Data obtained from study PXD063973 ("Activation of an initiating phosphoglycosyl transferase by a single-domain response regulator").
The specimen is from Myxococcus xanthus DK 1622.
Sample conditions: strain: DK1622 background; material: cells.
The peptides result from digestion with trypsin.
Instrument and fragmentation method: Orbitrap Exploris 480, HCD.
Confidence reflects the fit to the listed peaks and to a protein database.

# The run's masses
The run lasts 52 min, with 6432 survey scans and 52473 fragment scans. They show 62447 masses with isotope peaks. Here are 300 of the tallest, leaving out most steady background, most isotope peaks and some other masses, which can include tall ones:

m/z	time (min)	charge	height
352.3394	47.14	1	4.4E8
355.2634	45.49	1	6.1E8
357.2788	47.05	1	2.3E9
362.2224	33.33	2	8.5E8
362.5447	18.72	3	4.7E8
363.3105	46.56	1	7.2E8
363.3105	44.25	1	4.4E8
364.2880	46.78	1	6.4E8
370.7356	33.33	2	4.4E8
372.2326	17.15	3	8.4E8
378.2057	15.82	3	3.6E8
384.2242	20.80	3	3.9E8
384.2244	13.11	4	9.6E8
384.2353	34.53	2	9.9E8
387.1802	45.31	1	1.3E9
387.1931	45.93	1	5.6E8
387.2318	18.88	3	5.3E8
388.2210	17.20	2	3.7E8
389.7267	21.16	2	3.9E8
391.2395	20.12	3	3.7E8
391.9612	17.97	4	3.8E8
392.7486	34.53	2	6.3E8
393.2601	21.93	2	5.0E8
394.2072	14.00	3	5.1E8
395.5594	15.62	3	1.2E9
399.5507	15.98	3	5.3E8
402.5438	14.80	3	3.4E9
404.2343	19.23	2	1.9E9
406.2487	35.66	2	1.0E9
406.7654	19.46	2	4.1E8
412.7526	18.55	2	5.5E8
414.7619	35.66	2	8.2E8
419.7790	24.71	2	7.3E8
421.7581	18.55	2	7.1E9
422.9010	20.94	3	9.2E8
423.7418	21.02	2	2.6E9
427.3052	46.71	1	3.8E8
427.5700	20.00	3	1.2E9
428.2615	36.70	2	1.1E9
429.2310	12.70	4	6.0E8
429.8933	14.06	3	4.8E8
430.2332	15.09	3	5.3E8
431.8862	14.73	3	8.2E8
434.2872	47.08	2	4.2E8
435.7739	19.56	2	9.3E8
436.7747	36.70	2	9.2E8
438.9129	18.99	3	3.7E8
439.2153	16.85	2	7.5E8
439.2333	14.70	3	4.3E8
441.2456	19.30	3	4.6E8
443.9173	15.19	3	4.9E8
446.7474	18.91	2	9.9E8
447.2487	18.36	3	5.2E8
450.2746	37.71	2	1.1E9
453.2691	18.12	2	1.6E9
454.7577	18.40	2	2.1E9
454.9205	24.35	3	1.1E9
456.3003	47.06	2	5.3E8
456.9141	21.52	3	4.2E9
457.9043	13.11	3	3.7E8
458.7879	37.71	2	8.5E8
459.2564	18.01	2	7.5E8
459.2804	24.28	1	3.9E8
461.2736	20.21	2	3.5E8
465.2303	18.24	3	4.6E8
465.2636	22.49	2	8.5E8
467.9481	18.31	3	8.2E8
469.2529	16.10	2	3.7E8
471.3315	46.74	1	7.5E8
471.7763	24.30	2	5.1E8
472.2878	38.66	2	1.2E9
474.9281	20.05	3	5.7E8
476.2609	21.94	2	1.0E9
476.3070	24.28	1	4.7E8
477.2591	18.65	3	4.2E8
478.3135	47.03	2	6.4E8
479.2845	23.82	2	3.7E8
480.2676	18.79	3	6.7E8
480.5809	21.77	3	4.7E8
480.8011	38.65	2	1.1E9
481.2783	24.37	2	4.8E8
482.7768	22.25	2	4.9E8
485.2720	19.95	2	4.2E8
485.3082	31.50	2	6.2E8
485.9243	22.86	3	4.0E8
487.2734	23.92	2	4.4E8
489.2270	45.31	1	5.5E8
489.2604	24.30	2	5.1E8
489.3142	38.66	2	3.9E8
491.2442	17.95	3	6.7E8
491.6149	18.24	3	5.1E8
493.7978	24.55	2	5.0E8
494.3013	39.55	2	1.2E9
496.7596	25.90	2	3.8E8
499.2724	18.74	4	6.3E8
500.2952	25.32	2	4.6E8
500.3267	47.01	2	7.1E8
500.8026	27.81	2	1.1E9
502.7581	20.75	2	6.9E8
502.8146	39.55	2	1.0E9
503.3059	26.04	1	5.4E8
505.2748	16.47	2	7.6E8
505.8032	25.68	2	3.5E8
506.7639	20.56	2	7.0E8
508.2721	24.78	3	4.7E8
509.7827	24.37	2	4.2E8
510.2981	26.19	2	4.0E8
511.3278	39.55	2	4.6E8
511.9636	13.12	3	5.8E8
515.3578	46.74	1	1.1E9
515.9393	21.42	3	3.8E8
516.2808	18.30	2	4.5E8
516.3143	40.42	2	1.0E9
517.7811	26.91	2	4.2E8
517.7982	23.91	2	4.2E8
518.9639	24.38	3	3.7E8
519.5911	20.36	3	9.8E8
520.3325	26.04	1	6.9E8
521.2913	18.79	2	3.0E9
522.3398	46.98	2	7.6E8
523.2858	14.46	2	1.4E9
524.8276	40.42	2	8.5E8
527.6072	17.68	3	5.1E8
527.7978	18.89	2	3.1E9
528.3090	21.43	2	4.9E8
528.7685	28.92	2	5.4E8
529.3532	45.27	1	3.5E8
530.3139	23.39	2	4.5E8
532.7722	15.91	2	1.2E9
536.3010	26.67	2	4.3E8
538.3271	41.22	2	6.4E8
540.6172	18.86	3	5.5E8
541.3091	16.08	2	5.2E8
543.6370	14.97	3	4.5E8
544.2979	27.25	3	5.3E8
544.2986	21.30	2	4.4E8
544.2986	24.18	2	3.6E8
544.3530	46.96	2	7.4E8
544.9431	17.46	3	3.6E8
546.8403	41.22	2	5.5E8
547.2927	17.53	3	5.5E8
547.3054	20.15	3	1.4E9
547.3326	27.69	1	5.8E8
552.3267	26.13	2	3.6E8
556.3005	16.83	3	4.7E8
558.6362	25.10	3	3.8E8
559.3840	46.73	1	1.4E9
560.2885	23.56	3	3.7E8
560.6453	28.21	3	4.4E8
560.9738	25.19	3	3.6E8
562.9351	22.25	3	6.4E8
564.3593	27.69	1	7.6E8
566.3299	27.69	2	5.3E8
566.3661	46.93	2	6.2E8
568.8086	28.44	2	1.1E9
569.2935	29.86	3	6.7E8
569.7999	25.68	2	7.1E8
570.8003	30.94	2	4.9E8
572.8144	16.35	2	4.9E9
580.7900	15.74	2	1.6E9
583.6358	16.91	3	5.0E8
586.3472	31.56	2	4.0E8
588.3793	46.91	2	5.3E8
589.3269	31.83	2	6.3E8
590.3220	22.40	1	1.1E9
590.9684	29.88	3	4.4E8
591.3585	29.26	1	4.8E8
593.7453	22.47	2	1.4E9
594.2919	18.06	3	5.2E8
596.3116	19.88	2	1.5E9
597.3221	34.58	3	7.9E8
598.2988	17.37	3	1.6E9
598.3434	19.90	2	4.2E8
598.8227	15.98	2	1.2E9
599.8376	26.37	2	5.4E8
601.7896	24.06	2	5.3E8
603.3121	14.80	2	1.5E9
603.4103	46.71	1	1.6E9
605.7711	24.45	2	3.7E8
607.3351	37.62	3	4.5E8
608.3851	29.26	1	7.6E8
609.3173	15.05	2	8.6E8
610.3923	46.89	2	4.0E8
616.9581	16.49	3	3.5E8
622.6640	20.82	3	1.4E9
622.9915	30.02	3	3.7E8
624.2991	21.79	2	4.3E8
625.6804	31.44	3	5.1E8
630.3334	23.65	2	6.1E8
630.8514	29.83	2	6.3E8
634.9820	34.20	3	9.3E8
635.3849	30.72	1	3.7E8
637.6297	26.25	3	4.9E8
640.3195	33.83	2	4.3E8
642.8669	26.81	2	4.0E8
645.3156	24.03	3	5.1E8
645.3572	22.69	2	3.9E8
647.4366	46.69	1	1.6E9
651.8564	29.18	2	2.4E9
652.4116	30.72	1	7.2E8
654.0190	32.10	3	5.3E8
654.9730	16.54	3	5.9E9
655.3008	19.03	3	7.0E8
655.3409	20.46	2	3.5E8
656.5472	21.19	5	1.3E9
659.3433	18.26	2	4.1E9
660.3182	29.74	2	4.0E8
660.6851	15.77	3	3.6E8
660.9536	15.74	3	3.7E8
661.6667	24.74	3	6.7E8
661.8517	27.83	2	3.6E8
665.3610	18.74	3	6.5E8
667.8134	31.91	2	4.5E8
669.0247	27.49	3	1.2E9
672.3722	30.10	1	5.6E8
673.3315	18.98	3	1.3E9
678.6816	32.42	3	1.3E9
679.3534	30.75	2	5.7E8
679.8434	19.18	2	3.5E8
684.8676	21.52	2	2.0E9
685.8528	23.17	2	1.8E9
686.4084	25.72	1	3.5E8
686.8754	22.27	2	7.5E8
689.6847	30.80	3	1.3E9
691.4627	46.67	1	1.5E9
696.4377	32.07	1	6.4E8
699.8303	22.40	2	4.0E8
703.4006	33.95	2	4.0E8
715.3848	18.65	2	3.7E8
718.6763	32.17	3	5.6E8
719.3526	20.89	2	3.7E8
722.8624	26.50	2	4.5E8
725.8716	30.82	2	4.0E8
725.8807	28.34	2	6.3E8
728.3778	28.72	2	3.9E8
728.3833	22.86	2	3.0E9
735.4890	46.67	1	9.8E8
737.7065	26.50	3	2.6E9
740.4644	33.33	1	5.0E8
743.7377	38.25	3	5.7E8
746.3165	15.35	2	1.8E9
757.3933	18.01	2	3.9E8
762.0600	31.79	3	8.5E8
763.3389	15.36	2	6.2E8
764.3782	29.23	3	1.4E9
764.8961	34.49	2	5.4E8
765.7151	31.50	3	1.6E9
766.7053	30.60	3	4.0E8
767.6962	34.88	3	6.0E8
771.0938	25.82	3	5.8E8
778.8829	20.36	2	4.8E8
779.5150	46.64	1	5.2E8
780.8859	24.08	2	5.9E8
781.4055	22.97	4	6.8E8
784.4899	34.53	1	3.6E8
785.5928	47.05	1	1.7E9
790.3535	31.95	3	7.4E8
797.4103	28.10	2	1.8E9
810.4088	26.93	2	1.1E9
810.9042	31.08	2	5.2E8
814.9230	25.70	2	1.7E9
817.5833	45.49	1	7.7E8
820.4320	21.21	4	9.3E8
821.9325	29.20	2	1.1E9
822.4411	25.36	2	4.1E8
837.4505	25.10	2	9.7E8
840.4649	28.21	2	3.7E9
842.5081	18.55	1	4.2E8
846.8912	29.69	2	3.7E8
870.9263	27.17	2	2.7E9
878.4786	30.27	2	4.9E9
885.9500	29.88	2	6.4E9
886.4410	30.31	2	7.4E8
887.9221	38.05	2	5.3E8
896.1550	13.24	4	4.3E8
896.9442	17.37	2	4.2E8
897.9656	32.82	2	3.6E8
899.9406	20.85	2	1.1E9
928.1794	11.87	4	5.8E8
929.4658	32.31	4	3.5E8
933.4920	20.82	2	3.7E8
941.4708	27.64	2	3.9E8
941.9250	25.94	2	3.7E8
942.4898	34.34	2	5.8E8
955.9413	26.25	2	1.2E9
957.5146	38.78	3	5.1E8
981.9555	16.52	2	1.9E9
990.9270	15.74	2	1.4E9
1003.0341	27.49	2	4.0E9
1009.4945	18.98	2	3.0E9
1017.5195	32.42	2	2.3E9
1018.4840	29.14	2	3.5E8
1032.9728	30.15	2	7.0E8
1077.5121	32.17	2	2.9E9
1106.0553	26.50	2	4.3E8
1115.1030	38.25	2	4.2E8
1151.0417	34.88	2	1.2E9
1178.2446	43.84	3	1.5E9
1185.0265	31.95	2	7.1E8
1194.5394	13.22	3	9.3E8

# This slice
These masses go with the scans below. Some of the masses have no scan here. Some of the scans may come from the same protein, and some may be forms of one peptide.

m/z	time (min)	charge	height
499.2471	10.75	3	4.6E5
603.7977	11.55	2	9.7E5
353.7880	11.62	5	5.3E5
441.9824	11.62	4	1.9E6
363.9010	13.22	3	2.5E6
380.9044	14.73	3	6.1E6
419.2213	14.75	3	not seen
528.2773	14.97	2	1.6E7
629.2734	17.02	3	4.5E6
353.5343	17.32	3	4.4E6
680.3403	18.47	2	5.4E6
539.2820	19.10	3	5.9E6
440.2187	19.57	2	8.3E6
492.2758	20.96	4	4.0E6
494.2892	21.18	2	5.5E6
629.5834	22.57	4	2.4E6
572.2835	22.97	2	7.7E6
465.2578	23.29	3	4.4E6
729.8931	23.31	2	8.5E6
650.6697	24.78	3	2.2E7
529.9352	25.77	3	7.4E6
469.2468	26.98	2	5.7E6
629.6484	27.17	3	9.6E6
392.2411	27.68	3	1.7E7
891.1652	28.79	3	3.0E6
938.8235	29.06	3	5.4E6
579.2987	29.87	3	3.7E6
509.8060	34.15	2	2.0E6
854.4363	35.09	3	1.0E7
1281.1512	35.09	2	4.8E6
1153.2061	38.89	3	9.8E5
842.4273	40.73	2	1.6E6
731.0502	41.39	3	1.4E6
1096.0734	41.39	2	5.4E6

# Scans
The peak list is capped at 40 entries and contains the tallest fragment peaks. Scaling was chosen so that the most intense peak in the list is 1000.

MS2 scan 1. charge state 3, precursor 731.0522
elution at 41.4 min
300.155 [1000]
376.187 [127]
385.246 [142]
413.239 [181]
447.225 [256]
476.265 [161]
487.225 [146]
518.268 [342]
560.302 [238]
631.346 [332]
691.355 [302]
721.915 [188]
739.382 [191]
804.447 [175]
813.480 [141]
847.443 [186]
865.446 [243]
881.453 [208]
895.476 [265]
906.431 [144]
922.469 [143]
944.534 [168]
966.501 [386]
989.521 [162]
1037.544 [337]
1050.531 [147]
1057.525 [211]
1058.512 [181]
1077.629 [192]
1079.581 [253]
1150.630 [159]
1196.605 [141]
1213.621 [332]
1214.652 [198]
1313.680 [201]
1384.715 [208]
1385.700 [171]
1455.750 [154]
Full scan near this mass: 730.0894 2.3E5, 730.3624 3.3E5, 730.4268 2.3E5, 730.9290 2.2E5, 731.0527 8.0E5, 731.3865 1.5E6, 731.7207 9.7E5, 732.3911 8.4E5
What each peak is:
- 300.155: b3
- 376.187: internal-DLF
- 385.246: a4
- 413.239: b4
- 447.225: y5
- 560.302: b5
- 631.346: b6
- 847.443: b8-H2O
- 865.446: b8
- 881.453: y17-NH3++
- 1057.525: y10
- 1196.605: y12-NH3
- 1213.621: y12
- 1455.750: y14-H2O
Candidate: IADLFASFLGVEDRPIQAASA
Match confidence: very likely

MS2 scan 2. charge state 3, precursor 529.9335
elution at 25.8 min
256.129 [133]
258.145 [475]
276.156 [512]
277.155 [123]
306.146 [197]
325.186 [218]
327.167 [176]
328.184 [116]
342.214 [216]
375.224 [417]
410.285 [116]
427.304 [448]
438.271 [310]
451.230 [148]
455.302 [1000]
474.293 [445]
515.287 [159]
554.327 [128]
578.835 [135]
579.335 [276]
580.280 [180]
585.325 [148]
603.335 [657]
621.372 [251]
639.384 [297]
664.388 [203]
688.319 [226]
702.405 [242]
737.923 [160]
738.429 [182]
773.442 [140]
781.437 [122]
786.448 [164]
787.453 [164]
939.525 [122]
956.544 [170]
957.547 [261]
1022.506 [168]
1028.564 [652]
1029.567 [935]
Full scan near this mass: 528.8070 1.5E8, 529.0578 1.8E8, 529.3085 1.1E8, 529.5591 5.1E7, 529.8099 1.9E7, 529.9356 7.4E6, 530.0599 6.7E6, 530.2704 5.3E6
What each peak is:
- 451.230: y3
- 580.280: y9++
- 688.319: y11++
- 1022.506: y8
Candidate: VISEHGLNTWFER
Match confidence: very likely

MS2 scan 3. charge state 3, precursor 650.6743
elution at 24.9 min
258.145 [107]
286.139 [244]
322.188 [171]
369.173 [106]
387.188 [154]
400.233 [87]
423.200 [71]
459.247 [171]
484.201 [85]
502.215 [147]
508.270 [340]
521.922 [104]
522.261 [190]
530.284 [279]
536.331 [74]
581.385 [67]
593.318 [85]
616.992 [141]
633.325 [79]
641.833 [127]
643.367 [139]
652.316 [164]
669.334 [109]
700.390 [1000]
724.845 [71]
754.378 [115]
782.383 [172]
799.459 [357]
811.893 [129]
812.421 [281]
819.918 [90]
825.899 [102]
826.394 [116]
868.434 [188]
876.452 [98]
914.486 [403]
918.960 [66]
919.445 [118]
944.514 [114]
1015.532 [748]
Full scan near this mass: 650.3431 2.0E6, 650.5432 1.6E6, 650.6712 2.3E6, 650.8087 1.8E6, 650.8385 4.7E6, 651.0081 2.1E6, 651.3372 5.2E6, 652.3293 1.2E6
What each peak is:
- 616.992: y16+++
- 819.918: y14++
- 876.452: y15++
- 919.445: y8
Candidate: TPLEQILVHTGQHYDAK
Match confidence: toss-up
Looks chimeric with: DGITDVGLAHFR, 2+, precursor 650.84. Ions: b3 286.139, y2 322.188, b4 387.188, y3 459.247, b5 502.215, y4 530.284, y5 643.367, y6 700.390, y7 799.459, y8 914.486, y9 1015.532

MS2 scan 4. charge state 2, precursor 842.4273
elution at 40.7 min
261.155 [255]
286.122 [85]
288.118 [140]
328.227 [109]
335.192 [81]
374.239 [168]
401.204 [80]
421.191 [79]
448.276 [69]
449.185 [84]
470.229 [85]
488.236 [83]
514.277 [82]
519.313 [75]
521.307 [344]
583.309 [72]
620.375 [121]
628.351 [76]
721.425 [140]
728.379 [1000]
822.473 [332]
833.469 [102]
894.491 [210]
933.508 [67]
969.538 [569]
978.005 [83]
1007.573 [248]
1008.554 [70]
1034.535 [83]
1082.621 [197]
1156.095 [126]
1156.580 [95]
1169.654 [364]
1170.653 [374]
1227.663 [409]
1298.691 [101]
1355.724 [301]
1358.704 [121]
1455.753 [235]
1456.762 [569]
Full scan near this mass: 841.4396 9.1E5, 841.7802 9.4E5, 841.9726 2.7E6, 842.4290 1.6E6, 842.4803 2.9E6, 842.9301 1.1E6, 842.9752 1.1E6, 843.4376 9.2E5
What each peak is:
- 286.122: internal-PMG
- 335.192: y3
- 448.276: y4
- 449.185: internal-PMGY
- 519.313: y5
- 728.379: y13++
- 894.491: y8
- 1007.573: y9
- 1227.663: y11
- 1358.704: y12
- 1455.753: y13
Candidate: VEPMGYLDFLALTSK
Match confidence: very likely

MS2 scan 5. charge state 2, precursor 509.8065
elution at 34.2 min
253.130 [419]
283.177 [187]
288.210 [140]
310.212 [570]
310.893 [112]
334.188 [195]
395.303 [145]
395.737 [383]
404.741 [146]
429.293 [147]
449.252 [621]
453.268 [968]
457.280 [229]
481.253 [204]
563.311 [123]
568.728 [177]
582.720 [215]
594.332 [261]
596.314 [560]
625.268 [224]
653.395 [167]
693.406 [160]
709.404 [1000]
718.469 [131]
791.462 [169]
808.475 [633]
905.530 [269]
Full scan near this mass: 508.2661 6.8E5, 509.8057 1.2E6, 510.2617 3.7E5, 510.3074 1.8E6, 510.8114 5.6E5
What each peak is:
- 253.130: y2
- 310.212: b3
- 334.188: y3-H2O
- 404.741: y7++
- 449.252: y4
- 453.268: y8++
- 457.280: internal-PVIF
- 481.253: internal-FPVH
- 596.314: y5
- 709.404: y6
- 808.475: y7
- 905.530: y8
Candidate: LPVIFPVHP
Match confidence: near certain

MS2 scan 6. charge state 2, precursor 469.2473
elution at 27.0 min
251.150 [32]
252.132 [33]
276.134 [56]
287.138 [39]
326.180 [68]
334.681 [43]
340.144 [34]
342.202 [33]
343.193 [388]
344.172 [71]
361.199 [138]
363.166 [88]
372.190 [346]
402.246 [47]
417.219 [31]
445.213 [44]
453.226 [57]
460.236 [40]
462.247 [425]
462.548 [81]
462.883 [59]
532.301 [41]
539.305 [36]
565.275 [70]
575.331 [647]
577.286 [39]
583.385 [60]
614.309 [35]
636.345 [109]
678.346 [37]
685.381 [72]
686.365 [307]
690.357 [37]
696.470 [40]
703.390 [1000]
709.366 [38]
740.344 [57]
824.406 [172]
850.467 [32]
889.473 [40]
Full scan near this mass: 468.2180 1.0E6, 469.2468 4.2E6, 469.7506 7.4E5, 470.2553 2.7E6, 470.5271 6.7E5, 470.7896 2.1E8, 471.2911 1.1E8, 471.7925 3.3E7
What each peak is:
- 276.134: internal-FQ
- 343.193: y5-H2O++
- 344.172: y2-NH3
- 361.199: y2
- 363.166: b3
- 417.219: y6-NH3++
- 462.247: y3
- 575.331: y4
- 685.381: y5-H2O
- 686.365: y5-NH3
- 703.390: y5
Candidate: SFQLTWR
Match confidence: near certain

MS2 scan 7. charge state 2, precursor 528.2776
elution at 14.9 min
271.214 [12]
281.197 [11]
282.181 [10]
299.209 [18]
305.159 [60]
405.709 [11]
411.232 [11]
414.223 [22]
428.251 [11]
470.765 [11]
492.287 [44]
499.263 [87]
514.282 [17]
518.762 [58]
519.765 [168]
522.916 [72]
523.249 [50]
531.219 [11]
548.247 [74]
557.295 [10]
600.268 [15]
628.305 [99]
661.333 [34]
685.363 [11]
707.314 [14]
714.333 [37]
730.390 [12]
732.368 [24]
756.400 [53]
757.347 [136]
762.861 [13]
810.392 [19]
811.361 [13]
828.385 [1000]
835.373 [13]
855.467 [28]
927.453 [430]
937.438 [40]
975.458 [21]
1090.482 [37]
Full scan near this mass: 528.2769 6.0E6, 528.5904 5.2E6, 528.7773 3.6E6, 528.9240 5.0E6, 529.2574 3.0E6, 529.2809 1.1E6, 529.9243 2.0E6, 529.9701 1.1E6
What each peak is: no ion series assigned
Candidate: unknown
Part of the spectrum fits: RFEDLAQDDYRR, 3+, precursor 528.59. Ions: b4 548.247, b5 661.333, b6 732.368, b8 975.458, b9 1090.482

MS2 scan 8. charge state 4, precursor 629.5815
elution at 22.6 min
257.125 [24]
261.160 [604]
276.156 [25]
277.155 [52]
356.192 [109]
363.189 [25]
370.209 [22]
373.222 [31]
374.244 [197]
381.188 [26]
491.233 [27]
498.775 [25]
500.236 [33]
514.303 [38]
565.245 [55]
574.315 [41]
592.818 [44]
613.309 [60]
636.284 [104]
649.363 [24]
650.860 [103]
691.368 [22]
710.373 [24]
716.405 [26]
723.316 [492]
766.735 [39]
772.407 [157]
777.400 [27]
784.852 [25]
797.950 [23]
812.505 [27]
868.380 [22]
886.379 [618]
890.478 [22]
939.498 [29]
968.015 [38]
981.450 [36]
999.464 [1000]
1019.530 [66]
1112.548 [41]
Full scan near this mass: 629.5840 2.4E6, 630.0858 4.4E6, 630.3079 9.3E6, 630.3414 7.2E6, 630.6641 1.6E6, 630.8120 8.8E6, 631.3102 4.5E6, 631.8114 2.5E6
What each peak is:
- 276.156: y2
- 592.818: y11++
- 649.363: y12++
- 691.368: y20+++
- 710.373: y21+++
- 772.407: y23+++
- 797.950: y15++
- 939.498: y18++
- 968.015: y19++
Candidate: TVSVGHGPDAPSLLVAGRPVEAEEK
Match confidence: very likely
Looks chimeric with: FILYSASDESK, 2+, precursor 630.31. Ions: b2 261.160, y3 363.189, b3 374.244, y5 565.245, y6 636.284, y7 723.316, y8 886.379, y9 999.464, y10 1112.548

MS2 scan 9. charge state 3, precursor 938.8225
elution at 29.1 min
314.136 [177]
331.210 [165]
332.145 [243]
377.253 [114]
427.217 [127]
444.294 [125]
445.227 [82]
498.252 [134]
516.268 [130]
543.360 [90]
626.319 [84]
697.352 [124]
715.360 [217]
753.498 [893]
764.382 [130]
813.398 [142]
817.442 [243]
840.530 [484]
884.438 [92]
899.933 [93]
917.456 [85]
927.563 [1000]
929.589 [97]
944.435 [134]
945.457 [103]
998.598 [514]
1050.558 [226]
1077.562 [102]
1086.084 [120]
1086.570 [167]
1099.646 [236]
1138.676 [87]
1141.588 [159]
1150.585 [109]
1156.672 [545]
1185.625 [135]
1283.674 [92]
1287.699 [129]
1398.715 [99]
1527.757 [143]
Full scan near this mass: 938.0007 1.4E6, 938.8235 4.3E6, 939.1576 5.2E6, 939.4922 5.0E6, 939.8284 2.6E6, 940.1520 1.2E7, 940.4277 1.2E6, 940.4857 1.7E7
What each peak is:
- 314.136: b3-H2O
- 331.210: y3
- 332.145: b3
- 377.253: y7++
- 427.217: b4-H2O
- 444.294: y4
- 445.227: b4
- 498.252: b5-H2O
- 516.268: b5
- 543.360: y5
- 626.319: b6-H2O
- 697.352: b7-H2O
- 715.360: b7
- 753.498: y7
- 764.382: b14++
- 840.530: y8
- 899.933: b17-H2O++
- 927.563: y9
- 998.598: y10
- 1050.558: y20++
- 1077.562: y21-NH3++
- 1086.084: y21++
- 1099.646: y11
- 1138.676: y12-H2O
- 1141.588: y22-NH3++
- 1156.672: y12
- 1185.625: y23++
- 1283.674: b12
- 1287.699: y13
- 1398.715: b13
- 1527.757: b14
Candidate: TETLAQAPLKTEDEMGTASSPIVLGVR
Match confidence: near certain

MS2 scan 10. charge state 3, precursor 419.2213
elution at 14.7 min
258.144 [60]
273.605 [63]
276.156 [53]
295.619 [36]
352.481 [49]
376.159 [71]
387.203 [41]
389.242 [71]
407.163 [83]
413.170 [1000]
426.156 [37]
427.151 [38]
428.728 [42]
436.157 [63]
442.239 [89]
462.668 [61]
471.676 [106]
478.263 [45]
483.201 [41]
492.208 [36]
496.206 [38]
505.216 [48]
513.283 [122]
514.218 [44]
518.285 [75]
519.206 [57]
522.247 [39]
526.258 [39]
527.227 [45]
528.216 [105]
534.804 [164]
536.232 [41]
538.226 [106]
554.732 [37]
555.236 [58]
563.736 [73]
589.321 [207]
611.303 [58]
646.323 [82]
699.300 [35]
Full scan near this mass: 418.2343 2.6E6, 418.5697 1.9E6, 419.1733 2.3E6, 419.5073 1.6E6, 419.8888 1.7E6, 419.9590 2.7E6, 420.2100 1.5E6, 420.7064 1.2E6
What each peak is:
- 442.239: b4
- 513.283: b5
- 646.323: y5
Candidate: VRADAPPDTWK
Match confidence: toss-up

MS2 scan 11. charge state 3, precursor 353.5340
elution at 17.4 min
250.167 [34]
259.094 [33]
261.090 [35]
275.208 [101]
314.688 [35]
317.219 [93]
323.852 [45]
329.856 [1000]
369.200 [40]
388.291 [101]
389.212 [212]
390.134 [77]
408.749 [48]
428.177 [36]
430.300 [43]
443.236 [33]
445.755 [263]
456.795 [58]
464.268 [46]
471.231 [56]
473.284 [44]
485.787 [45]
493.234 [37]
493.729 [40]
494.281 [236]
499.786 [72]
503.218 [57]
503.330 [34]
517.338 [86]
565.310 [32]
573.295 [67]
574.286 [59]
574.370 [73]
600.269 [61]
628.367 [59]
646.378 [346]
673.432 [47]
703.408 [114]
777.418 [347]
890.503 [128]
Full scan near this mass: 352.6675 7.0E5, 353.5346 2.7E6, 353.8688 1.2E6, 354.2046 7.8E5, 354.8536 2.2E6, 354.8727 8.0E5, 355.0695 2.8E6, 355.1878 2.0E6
What each peak is:
- 250.167: y4-H2O++
- 259.094: internal-EE
- 261.090: internal-ME
- 275.208: y2
- 314.688: y5-H2O++
- 329.856: y8+++
- 388.291: y3
- 389.212: y6++
- 390.134: internal-MEE
- 445.755: y7++
- 471.231: internal-PLME
- 494.281: y8++
- 503.218: internal-LMEE
- 517.338: y4
- 600.269: internal-PLMEE
- 628.367: y5-H2O
- 646.378: y5
- 777.418: y6
- 890.503: y7
Candidate: APLMEELKK
Match confidence: near certain

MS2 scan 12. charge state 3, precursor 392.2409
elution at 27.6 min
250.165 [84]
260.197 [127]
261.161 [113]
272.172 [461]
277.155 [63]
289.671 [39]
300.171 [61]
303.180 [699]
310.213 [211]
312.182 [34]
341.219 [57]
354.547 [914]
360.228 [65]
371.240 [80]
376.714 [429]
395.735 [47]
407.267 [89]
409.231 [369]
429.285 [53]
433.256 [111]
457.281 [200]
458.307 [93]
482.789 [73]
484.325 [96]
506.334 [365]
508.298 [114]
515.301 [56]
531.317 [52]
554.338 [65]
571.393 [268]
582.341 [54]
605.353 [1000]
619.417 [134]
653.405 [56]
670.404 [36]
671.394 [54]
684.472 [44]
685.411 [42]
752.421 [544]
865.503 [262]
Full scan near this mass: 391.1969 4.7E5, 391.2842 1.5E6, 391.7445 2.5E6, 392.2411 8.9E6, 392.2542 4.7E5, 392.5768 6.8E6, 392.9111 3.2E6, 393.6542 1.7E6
Against scan 5, the neutral mass is about 156.10 Da heavier. The peaks in common include that scan's b3. Moved by the same mass, divided by the ion's charge: that scan's y2 to 409.231 (y3 here), y4 to 605.353 (y5 here), y5 to 752.421 (y6 here), y6 to 865.503 (y7 here), y7++ to 482.789 (y8++ here).
What each peak is:
- 261.161: internal-IF
- 272.172: y2
- 303.180: y5++
- 310.213: b3
- 354.547: y9+++
- 360.228: internal-VIF
- 376.714: y6++
- 409.231: y3
- 433.256: y7++
- 457.281: internal-PVIF
- 482.789: y8++
- 508.298: y4
- 531.317: y9++
- 554.338: internal-PVIFP
- 605.353: y5
- 653.405: internal-PVIFPV
- 752.421: y6
- 865.503: y7
Candidate: LPVIFPVHPR
Match confidence: near certain

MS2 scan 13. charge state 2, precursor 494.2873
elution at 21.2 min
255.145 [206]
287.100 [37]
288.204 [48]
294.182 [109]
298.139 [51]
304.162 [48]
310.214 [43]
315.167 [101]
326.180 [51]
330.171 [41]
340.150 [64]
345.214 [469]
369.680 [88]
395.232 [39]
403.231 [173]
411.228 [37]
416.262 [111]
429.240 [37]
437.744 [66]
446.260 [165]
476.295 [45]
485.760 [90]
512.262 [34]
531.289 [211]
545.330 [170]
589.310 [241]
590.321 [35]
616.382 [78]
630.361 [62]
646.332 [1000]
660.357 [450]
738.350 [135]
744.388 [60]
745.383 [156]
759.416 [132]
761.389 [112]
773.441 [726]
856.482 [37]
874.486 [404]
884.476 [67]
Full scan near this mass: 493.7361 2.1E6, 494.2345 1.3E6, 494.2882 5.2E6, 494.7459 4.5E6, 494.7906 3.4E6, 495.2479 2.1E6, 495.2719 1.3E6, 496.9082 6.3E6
What each peak is:
- 310.214: b3-H2O
- 345.214: y3
- 429.240: y4-NH3
- 437.744: y8++
- 446.260: y4
- 545.330: y5
- 660.357: y6
- 773.441: y7
- 856.482: y8-H2O
- 874.486: y8
Candidate: LTLDVTPTK
Match confidence: near certain
Looks chimeric with: GGDLGWVER, 2+, precursor 494.74. Ions: y2 304.162, y3 403.231, y4 589.310, y5 646.332, y6 759.416

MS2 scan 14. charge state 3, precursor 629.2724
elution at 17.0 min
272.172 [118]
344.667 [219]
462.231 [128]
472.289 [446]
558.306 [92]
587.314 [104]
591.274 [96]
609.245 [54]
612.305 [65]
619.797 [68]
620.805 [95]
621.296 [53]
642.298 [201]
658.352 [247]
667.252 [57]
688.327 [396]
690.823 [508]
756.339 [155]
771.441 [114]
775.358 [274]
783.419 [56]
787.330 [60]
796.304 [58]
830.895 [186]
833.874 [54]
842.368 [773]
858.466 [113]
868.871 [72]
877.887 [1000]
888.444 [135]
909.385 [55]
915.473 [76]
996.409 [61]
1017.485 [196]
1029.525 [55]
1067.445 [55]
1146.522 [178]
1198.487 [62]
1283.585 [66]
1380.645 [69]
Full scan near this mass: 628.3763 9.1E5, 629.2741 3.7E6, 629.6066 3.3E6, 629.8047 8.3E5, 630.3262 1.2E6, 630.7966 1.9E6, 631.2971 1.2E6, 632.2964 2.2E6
What each peak is:
- 344.667: y6++
- 462.231: y4
- 591.274: y5
- 642.298: y11++
- 688.327: y6
- 690.823: y12++
- 756.339: y13++
- 775.358: y7
- 842.368: y15++
- 877.887: y16++
- 888.444: y8
- 1017.485: y9
- 1146.522: y10
- 1198.487: b11
- 1283.585: y11
- 1380.645: y12
Candidate: MAGDMPHEELSPEEASR
Match confidence: near certain

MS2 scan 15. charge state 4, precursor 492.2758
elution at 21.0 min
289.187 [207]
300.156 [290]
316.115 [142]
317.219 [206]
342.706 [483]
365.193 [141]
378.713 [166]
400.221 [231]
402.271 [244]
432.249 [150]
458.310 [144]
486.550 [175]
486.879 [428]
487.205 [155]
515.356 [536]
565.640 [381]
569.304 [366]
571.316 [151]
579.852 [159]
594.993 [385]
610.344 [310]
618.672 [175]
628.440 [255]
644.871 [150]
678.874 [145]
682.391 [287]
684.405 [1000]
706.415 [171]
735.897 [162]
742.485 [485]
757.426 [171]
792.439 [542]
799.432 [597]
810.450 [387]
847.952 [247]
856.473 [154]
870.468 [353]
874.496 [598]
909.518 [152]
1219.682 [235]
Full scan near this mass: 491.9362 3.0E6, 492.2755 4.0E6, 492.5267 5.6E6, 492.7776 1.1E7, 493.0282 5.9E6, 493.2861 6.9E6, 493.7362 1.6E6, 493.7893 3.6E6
What each peak is: no ion series assigned
Candidate: none found

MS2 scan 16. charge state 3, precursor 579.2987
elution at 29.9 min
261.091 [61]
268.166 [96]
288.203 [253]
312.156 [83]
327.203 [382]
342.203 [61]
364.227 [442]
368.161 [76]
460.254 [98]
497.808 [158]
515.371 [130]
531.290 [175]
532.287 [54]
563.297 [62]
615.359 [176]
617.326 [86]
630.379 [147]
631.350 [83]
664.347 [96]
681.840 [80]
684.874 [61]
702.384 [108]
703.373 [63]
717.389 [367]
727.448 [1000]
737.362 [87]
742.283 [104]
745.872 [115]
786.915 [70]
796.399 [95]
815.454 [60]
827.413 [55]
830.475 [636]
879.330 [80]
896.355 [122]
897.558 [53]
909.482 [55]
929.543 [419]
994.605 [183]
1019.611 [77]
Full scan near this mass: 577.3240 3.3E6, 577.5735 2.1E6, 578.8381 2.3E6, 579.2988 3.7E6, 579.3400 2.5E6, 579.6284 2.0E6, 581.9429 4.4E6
What each peak is:
- 268.166: internal-PGI
- 312.156: internal-PDV
- 364.227: y6++
- 368.161: b3
- 497.808: y9++
- 515.371: y4
- 684.874: y12++
- 727.448: y6
- 742.283: b6
- 786.915: y14++
- 879.330: b8-NH3
- 896.355: b8
- 897.558: y8
- 994.605: y9
Candidate: YGFMENPGIPDVLKR
Match confidence: near certain
Looks chimeric with: NLVLSVAGDLR, 2+, precursor 578.84. Ions: y2 288.203, b3 327.203, y4 460.254, y5 531.290, y7 717.389, y8 830.475, y9 929.543

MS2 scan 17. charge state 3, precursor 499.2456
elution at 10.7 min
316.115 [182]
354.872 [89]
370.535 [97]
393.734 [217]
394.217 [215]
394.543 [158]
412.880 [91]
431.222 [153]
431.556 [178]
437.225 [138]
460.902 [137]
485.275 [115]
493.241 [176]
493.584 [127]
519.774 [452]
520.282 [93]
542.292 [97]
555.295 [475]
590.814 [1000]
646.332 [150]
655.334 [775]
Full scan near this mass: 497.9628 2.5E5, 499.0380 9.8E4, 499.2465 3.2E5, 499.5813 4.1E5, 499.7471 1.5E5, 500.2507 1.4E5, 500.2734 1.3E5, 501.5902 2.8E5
What each peak is:
- 316.115: b3
- 393.734: y7++
- 437.225: y12+++
- 460.902: y13+++
- 493.241: precursor-H2O+++
- 519.774: y9++
- 542.292: y5-NH3
- 555.295: y10++
- 590.814: y11++
- 646.332: y12-H2O++
- 655.334: y12++
Candidate: DAEAAHDRAEALAR
Match confidence: very likely

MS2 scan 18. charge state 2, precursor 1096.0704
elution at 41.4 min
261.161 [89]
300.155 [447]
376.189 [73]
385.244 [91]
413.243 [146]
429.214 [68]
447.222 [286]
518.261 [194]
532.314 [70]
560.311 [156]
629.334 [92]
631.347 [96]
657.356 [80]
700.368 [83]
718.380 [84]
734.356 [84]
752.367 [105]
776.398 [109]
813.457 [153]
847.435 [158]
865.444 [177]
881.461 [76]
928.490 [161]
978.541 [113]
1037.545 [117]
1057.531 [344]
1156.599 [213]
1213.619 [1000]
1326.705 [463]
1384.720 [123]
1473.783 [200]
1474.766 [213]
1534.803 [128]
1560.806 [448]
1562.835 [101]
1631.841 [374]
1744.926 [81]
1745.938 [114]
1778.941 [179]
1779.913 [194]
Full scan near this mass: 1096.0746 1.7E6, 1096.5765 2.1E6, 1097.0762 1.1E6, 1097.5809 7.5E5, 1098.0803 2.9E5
The same neutral mass as scan 1, at another charge and at about the same time. Shared peaks include that scan's b3, b4, b5, b6, b8, y5, y10 and y12.
What each peak is:
- 261.161: internal-LF
- 300.155: b3
- 376.189: internal-DLF
- 385.244: a4
- 413.243: b4
- 429.214: y5-H2O
- 447.222: y5
- 532.314: a5
- 560.311: b5
- 631.347: b6
- 657.356: y7
- 700.368: b7-H2O
- 718.380: b7
- 813.457: y8
- 847.435: b8-H2O
- 865.444: b8
- 881.461: y17-NH3++
- 928.490: y9
- 978.541: b9
- 1057.531: y10
- 1156.599: y11
- 1213.619: y12
- 1326.705: y13
- 1473.783: y14
- 1534.803: b14
- 1560.806: y15
- 1631.841: b15
- 1744.926: b16
- 1745.938: b16 iso1
- 1778.941: y17
Candidate: IADLFASFLGVEDRPIQAASA
Match confidence: near certain

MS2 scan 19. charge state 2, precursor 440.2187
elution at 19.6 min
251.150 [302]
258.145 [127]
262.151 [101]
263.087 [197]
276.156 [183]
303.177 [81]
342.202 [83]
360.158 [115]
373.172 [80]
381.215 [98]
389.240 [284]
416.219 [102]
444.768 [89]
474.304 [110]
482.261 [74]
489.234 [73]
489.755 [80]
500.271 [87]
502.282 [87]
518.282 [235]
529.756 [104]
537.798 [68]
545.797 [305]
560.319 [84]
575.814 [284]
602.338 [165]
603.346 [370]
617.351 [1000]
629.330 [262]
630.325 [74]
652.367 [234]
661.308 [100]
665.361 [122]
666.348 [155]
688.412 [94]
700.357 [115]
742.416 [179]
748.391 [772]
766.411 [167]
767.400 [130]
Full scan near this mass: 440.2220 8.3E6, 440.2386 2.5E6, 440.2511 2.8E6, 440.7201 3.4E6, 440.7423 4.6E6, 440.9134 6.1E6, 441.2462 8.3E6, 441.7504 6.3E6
What each peak is:
- 258.145: y2-H2O
- 263.087: b2
- 276.156: y2
- 342.202: internal-VEL
- 360.158: internal-MVE
- 389.240: y3
- 500.271: y4-H2O
- 518.282: y4
- 617.351: y5
- 748.391: y6
Candidate: MMVELEK
Match confidence: near certain
Looks chimeric with: HLFTFSK, 2+, precursor 440.24. Ions: b2 251.150, y3 381.215, y4 482.261, y5 629.330, y6 742.416

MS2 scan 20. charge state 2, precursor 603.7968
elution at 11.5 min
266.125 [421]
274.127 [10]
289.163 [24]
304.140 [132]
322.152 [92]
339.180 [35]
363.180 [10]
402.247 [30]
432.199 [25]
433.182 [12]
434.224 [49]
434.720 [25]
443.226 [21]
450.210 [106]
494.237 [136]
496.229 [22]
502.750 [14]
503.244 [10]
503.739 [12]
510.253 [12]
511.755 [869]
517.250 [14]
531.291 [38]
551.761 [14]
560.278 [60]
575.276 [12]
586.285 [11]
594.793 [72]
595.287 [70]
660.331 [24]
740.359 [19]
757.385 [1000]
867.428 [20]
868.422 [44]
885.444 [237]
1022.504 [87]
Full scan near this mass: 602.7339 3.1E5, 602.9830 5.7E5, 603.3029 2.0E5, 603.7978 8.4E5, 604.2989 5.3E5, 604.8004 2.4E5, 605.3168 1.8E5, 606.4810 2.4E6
What each peak is:
- 266.125: internal-HQ
- 289.163: y2
- 304.140: b3-H2O
- 322.152: b3
- 363.180: internal-PHQ
- 402.247: y3
- 432.199: b4-H2O
- 433.182: b4-NH3
- 434.224: y7-H2O++
- 443.226: y7++
- 450.210: b4
- 502.750: y8-H2O++
- 503.244: y8-NH3++
- 511.755: y8++
- 531.291: y4
- 560.278: y9++
- 594.793: precursor-H2O++
- 595.287: precursor-NH3++
- 660.331: y5
- 740.359: y6-NH3
- 757.385: y6
- 867.428: y7-H2O
- 868.422: y7-NH3
- 885.444: y7
- 1022.504: y8
Candidate: SPHQPEEINR
Match confidence: near certain

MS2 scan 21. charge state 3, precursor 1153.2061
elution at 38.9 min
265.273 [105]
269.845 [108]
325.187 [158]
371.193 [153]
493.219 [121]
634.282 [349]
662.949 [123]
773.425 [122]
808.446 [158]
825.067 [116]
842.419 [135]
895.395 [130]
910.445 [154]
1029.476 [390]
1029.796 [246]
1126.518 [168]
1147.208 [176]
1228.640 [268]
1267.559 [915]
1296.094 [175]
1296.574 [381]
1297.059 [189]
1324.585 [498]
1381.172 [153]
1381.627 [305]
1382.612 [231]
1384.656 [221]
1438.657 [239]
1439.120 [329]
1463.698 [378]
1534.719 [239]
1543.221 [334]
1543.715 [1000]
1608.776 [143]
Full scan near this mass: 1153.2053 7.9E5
What each peak is:
- 325.187: internal-PLN
- 371.193: b4
- 493.219: y4
- 634.282: y11++
- 808.446: b8
- 1267.559: y11
- 1324.585: y24++
- 1463.698: y13
- 1534.719: y14
- 1543.221: y28++
- 1543.715: y28++ iso1
Candidate: AIGEPLNLGPGWMEHFGDAPVPAFGC(cam)IEGTC(cam)R via the M+2 peak
Match confidence: toss-up

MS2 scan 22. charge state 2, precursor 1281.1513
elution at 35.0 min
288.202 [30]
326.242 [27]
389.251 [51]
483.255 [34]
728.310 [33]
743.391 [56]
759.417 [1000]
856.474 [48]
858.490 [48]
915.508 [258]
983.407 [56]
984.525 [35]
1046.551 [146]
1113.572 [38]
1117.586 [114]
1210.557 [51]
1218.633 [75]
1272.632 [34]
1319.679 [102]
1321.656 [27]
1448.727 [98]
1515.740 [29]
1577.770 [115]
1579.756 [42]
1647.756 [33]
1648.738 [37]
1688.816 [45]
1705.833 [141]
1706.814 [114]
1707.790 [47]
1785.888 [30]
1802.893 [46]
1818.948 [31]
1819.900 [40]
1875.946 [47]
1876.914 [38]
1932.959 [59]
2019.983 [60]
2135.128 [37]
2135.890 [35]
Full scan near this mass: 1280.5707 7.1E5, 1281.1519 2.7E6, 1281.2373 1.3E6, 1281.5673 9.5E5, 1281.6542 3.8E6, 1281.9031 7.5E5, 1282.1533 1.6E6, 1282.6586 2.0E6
What each peak is:
- 288.202: y2
- 326.242: b3
- 389.251: y3
- 743.391: b8
- 759.417: y6
- 856.474: b9
- 858.490: y7
- 915.508: y8
- 984.525: b10
- 1046.551: y9
- 1113.572: b11
- 1117.586: y10
- 1218.633: y11
- 1272.632: precursor-NH3++
- 1319.679: y12
- 1448.727: y13
- 1515.740: b15
- 1577.770: y14
- 1688.816: y15-NH3
- 1705.833: y15
- 1802.893: b18
- 1875.946: y17
- 1932.959: y18
- 2019.983: y19
Candidate: LVLTDSGGLQEETTAMGVPC(cam)LTLR
Match confidence: near certain

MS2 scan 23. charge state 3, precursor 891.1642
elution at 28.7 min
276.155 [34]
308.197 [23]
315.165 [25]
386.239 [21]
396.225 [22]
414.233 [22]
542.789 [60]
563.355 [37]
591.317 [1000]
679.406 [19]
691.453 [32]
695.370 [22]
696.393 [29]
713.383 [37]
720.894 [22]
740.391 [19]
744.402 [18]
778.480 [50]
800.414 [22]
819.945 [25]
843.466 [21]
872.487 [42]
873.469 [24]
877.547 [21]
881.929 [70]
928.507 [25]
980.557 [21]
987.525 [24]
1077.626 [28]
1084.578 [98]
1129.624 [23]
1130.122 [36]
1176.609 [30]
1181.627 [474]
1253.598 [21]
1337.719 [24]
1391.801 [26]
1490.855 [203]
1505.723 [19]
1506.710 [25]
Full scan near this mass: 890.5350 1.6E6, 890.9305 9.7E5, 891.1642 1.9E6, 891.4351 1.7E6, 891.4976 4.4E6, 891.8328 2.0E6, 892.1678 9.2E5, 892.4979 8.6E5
What each peak is:
- 308.197: internal-PPI
- 315.165: b4
- 386.239: a5
- 396.225: b5-H2O
- 414.233: b5
- 542.789: y11++
- 563.355: internal-PPIVGV
- 591.317: y12++
- 695.370: b8-H2O
- 696.393: b15++
- 713.383: b8
- 744.402: y7
- 800.414: b9
- 843.466: y8
- 872.487: y18++
- 928.507: b10
- 987.525: y10
- 1084.578: y11
- 1129.624: y23++
- 1130.122: y23++ iso1
- 1181.627: y12
- 1337.719: y14
- 1391.801: b15
- 1490.855: b16
Candidate: GSIGVEAVSKPPIVGVPPGSVAEQAGLR
Match confidence: very likely

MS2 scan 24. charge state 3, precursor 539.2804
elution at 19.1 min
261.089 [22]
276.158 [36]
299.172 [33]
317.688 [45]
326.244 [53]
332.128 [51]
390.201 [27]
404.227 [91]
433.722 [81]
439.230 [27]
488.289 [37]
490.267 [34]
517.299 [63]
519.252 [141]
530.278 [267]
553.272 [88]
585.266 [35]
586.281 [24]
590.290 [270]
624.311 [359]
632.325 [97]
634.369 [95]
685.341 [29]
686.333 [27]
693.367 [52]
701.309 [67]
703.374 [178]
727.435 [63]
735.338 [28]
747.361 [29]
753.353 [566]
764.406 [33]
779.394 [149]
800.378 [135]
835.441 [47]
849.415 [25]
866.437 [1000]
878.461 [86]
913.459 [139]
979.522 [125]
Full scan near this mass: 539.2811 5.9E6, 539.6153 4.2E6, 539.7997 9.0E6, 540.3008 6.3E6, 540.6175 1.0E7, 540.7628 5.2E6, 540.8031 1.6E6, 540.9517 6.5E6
What each peak is:
- 326.244: internal-VII
- 404.227: y4
- 519.252: y5
- 586.281: b6
- 590.290: y6
- 701.309: b7
- 703.374: y7
- 800.378: b8
- 913.459: b9
Candidate: AKEEGADVIIADTAGR
Match confidence: toss-up
Runners-up: AKEEGADVLIADTAGR (long shot)

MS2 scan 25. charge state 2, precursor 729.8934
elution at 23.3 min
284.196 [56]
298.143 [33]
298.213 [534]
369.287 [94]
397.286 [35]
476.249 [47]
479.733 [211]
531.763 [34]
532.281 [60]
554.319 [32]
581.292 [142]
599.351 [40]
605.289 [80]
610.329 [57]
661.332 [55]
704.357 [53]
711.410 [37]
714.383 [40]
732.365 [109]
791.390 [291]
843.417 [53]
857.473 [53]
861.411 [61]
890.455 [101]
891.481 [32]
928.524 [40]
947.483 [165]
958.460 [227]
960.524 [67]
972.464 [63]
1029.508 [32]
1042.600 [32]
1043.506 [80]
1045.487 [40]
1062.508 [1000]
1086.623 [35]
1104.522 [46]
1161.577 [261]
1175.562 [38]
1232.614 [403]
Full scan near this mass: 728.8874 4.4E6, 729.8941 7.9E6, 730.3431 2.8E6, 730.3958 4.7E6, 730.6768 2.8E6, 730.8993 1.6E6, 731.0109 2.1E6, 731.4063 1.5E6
What each peak is:
- 284.196: internal-LAV
- 298.213: b3
- 369.287: a4
- 397.286: b4
- 476.249: y4
- 531.763: y10++
- 581.292: y11++
- 605.289: y5
- 704.357: y6
- 791.390: y7
- 890.455: y8
- 947.483: y9
- 1045.487: y10-NH3
- 1062.508: y10
- 1161.577: y11
- 1232.614: y12
Candidate: ILAVN(deam)GVSVETEAR
Match confidence: near certain

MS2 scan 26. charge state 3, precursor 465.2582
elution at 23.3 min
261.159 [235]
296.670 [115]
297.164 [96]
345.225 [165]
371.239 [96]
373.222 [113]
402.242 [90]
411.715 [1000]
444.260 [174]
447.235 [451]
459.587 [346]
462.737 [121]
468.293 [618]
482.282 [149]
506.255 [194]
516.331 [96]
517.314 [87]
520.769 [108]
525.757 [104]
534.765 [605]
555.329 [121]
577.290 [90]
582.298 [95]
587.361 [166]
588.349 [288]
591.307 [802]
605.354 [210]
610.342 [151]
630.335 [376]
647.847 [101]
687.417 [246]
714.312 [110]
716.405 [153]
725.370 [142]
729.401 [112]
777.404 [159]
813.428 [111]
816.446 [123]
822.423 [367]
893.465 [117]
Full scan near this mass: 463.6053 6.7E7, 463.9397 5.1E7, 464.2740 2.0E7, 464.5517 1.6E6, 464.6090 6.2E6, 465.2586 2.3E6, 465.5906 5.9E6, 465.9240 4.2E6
What each peak is:
- 371.239: y3
- 459.587: precursor-NH3+++
- 462.737: y8++
- 468.293: y4
- 506.255: y9++
- 525.757: y10-H2O++
- 534.765: y10++
- 582.298: y11-H2O++
- 591.307: y11++
- 605.354: y5
- 647.847: y12++
- 777.404: y7
Candidate: VLLGSFGDHPPVR
Match confidence: near certain
Looks chimeric with: LSVWAPTR, 2+, precursor 465.26. Ions: y3 373.222, y4 444.260, y5 630.335, y6 729.401

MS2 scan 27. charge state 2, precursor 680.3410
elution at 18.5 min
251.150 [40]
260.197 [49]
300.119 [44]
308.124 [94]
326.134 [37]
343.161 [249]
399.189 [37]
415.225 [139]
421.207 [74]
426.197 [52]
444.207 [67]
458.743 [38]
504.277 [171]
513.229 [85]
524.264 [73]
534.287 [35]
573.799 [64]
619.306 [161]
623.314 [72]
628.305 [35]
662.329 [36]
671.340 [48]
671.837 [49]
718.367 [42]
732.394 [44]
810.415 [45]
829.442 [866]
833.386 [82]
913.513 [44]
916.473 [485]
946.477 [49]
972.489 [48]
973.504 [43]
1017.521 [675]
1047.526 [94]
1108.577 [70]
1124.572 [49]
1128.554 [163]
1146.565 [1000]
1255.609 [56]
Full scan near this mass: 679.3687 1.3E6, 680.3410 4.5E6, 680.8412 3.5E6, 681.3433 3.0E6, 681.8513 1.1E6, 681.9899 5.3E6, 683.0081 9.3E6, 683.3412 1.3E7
What each peak is:
- 326.134: b3-NH3
- 343.161: b3
- 415.225: y7++
- 426.197: b4-H2O
- 444.207: b4
- 458.743: y8++
- 504.277: y4
- 513.229: b5-H2O
- 619.306: y5
- 623.314: y11++
- 671.340: precursor-H2O++
- 671.837: precursor-H2O++ iso1
- 732.394: y6
- 829.442: y7
- 916.473: y8
- 1017.521: y9
- 1128.554: y10-H2O
- 1146.565: y10
Candidate: NVETSPIDTVER
Match confidence: near certain

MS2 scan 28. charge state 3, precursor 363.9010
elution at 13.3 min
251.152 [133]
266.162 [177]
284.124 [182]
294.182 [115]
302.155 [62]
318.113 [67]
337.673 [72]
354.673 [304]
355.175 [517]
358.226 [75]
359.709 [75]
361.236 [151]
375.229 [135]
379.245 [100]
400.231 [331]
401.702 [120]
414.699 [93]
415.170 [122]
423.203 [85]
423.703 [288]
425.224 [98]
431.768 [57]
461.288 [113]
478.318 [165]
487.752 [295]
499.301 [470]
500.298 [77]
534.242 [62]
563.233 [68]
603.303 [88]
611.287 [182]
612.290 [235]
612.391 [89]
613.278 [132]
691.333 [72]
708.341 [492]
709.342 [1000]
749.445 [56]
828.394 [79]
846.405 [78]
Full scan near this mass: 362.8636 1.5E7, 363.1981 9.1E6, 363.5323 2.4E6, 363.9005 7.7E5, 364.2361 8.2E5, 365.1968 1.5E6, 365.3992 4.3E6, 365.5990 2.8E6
What each peak is:
- 358.226: precursor-NH3+++
- 375.229: y7++
- 400.231: y4
- 431.768: y8++
- 461.288: b4-NH3
- 478.318: b4
- 499.301: y5
- 612.391: y6
- 749.445: y7
Candidate: KVIHIVGARP
Match confidence: near certain

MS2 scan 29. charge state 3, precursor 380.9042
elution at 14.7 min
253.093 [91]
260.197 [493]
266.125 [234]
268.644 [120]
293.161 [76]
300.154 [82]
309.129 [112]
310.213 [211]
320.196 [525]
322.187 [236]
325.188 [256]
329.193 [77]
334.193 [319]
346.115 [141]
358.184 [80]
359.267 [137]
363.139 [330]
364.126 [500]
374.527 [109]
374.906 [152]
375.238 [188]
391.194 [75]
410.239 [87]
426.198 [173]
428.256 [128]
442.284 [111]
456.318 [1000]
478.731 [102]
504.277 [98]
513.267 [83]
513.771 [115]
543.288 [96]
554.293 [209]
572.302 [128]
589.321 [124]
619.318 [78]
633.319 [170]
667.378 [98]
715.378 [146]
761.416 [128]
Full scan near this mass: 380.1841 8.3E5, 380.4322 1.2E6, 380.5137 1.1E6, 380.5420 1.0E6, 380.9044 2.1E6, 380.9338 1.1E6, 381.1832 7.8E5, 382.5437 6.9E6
What each peak is:
- 260.197: y2
- 310.213: internal-LPV
- 334.193: b6-H2O++
- 359.267: y3
- 426.198: b4-H2O
- 442.284: y8++
- 456.318: y4
- 554.293: b5-H2O
- 572.302: b5
- 667.378: b6-H2O
Candidate: EKADKLPVLK
Match confidence: near certain
Looks chimeric with: ITYKELSER, 3+, precursor 380.21. Ions: y3 391.194, y4 504.277, y5 633.319, y6 761.416

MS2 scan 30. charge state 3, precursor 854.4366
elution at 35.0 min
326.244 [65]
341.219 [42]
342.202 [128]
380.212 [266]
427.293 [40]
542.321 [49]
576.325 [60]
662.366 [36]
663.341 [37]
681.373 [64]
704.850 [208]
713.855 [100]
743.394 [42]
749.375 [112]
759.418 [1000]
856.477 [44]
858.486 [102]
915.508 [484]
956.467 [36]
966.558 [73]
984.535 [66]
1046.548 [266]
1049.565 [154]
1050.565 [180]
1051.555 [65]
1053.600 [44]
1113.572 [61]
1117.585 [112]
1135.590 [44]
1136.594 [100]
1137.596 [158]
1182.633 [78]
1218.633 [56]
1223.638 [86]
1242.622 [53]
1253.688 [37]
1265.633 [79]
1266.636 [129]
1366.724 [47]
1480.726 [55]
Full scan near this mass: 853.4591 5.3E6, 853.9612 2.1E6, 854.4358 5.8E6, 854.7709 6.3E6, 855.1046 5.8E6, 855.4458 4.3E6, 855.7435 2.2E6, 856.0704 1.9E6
The same neutral mass as scan 22, in a different charge state and at about the same time. Shared peaks include that scan's b10, b11, y6, y7, y8, y9, y10 and y11.
What each peak is:
- 326.244: b3
- 380.212: y6++
- 427.293: b4
- 542.321: b5
- 662.366: y5
- 743.394: b8
- 759.418: y6
- 856.477: b9
- 858.486: y7
- 915.508: y8
- 984.535: b10
- 1046.548: y9
- 1113.572: b11
- 1117.585: y10
- 1218.633: y11
- 1242.622: b12
Candidate: LVLTDSGGLQEETTAMGVPC(cam)LTLR
Match confidence: near certain

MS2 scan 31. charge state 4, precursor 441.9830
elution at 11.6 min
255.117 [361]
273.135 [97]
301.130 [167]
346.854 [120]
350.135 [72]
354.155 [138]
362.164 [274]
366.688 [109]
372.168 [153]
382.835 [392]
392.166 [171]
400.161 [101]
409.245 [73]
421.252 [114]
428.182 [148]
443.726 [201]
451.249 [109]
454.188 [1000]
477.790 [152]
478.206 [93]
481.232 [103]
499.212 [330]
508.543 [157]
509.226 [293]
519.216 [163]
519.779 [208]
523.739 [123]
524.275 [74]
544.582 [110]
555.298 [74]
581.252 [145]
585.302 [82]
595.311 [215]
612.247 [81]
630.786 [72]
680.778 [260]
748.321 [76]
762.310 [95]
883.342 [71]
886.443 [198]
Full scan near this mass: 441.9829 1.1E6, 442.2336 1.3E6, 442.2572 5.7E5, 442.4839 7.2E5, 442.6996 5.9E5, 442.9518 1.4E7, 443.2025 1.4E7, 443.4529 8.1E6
Against scan 17, this peptide measures about 269.19 Da heavier. Shared peaks include scan 17's y9++ and y10++. Moved by the same mass: scan 17's b3 to 585.302 (b5 here).
What each peak is:
- 346.854: y9+++
- 451.249: y8++
- 481.232: b9-H2O++
- 519.779: y9++
- 555.298: y10++
- 585.302: b5
Candidate: LRDAEAAHDRAEALAR
Match confidence: very likely

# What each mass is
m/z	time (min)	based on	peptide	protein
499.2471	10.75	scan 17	DAEAAHDRAEALAR	ftsY
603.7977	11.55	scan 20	SPHQPEEINR	UDP-N-acetylglucosamine 2-epimerase (Q1DDB2)
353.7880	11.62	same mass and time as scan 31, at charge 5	LRDAEAAHDRAEALAR	ftsY
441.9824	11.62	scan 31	LRDAEAAHDRAEALAR	ftsY
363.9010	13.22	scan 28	KVIHIVGARP	UDP-N-acetylglucosamine 2-epimerase (Q1DDB2)
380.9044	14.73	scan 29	EKADKLPVLK	UDP-N-acetylglucosamine 2-epimerase (Q1DDB2)
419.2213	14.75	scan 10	VRADAPPDTWK (uncertain)	Serine/threonine protein kinase (Q1DD50), if the peptide is right
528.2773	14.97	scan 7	unknown	-
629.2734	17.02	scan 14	MAGDMPHEELSPEEASR	Peptidase, M50A (S2P protease) subfamily (Q1D997)
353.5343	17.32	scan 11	APLMEELKK	ftsY
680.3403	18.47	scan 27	NVETSPIDTVER	Peptidase, M50A (S2P protease) subfamily (Q1D997)
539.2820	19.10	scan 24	AKEEGADVIIADTAGR (I or L uncertain)	ftsY
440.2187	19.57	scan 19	MMVELEK	UDP-N-acetylglucosamine 2-epimerase (Q1DDB2)
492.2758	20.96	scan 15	unknown	-
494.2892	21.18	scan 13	LTLDVTPTK	Peptidase, M50A (S2P protease) subfamily (Q1D997)
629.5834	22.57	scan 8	TVSVGHGPDAPSLLVAGRPVEAEEK	Serine/threonine protein kinase (Q1DD50)
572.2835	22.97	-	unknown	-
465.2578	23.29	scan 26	VLLGSFGDHPPVR	kup
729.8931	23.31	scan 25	ILAVN(deam)GVSVETEAR	Peptidase, M50A (S2P protease) subfamily (Q1D997)
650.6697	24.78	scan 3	TPLEQILVHTGQHYDAK (uncertain)	UDP-N-acetylglucosamine 2-epimerase (Q1DDB2), if the peptide is right
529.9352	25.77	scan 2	VISEHGLNTWFER	UDP-N-acetylglucosamine 2-epimerase (Q1DDB2)
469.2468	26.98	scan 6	SFQLTWR	Peptidase, M50A (S2P protease) subfamily (Q1D997)
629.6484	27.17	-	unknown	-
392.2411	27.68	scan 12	LPVIFPVHPR	UDP-N-acetylglucosamine 2-epimerase (Q1DDB2)
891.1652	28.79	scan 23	GSIGVEAVSKPPIVGVPPGSVAEQAGLR	Peptidase, M50A (S2P protease) subfamily (Q1D997)
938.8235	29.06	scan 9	TETLAQAPLKTEDEMGTASSPIVLGVR	Peptidase, M50A (S2P protease) subfamily (Q1D997)
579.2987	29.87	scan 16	YGFMENPGIPDVLKR	kup
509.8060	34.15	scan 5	LPVIFPVHP	UDP-N-acetylglucosamine 2-epimerase (Q1DDB2)
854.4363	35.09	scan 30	LVLTDSGGLQEETTAMGVPC(cam)LTLR	UDP-N-acetylglucosamine 2-epimerase (Q1DDB2)
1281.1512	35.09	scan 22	LVLTDSGGLQEETTAMGVPC(cam)LTLR	UDP-N-acetylglucosamine 2-epimerase (Q1DDB2)
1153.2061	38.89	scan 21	AIGEPLNLGPGWMEHFGDAPVPAFGC(cam)IEGTC(cam)R via the M+2 peak (uncertain)	Serine/threonine protein kinase (Q1DD50), if the peptide is right
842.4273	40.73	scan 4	VEPMGYLDFLALTSK	UDP-N-acetylglucosamine 2-epimerase (Q1DDB2)
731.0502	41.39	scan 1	IADLFASFLGVEDRPIQAASA	UDP-N-acetylglucosamine 2-epimerase (Q1DDB2)
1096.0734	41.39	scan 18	IADLFASFLGVEDRPIQAASA	UDP-N-acetylglucosamine 2-epimerase (Q1DDB2)

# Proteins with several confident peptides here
- Scans 1, 2, 4, 5, 12, 18, 19, 20, 22, 28, 29 and 30: 10 peptides of UDP-N-acetylglucosamine 2-epimerase (MXAN_1101, Q1DDB2). These scans cover residues 3-12, 76-82, 126-135, 182-191, 231-240, 244-256, 263-277, 280-303 and 356-376 of its 376 residues. Scan 3 may belong here too.
- Scans 6, 9, 13, 14, 23, 25 and 27: 7 peptides of Peptidase, M50A (S2P protease) subfamily (MXAN_2557, Q1D997). These scans cover residues 80-96, 197-245, 250-263, 369-375 and 382-408 of its 555 residues.
- Scans 11, 17, 24 and 31: 4 peptides of Signal recognition particle receptor FtsY (ftsY, Q1D0F1). These scans cover residues 52-67, 340-355 and 360-368 of its 463 residues.
- Scans 16 and 26: 2 peptides of Probable potassium transport system protein Kup (kup, Q1DFF8). These scans cover residues 491-503 and 571-585 of its 653 residues.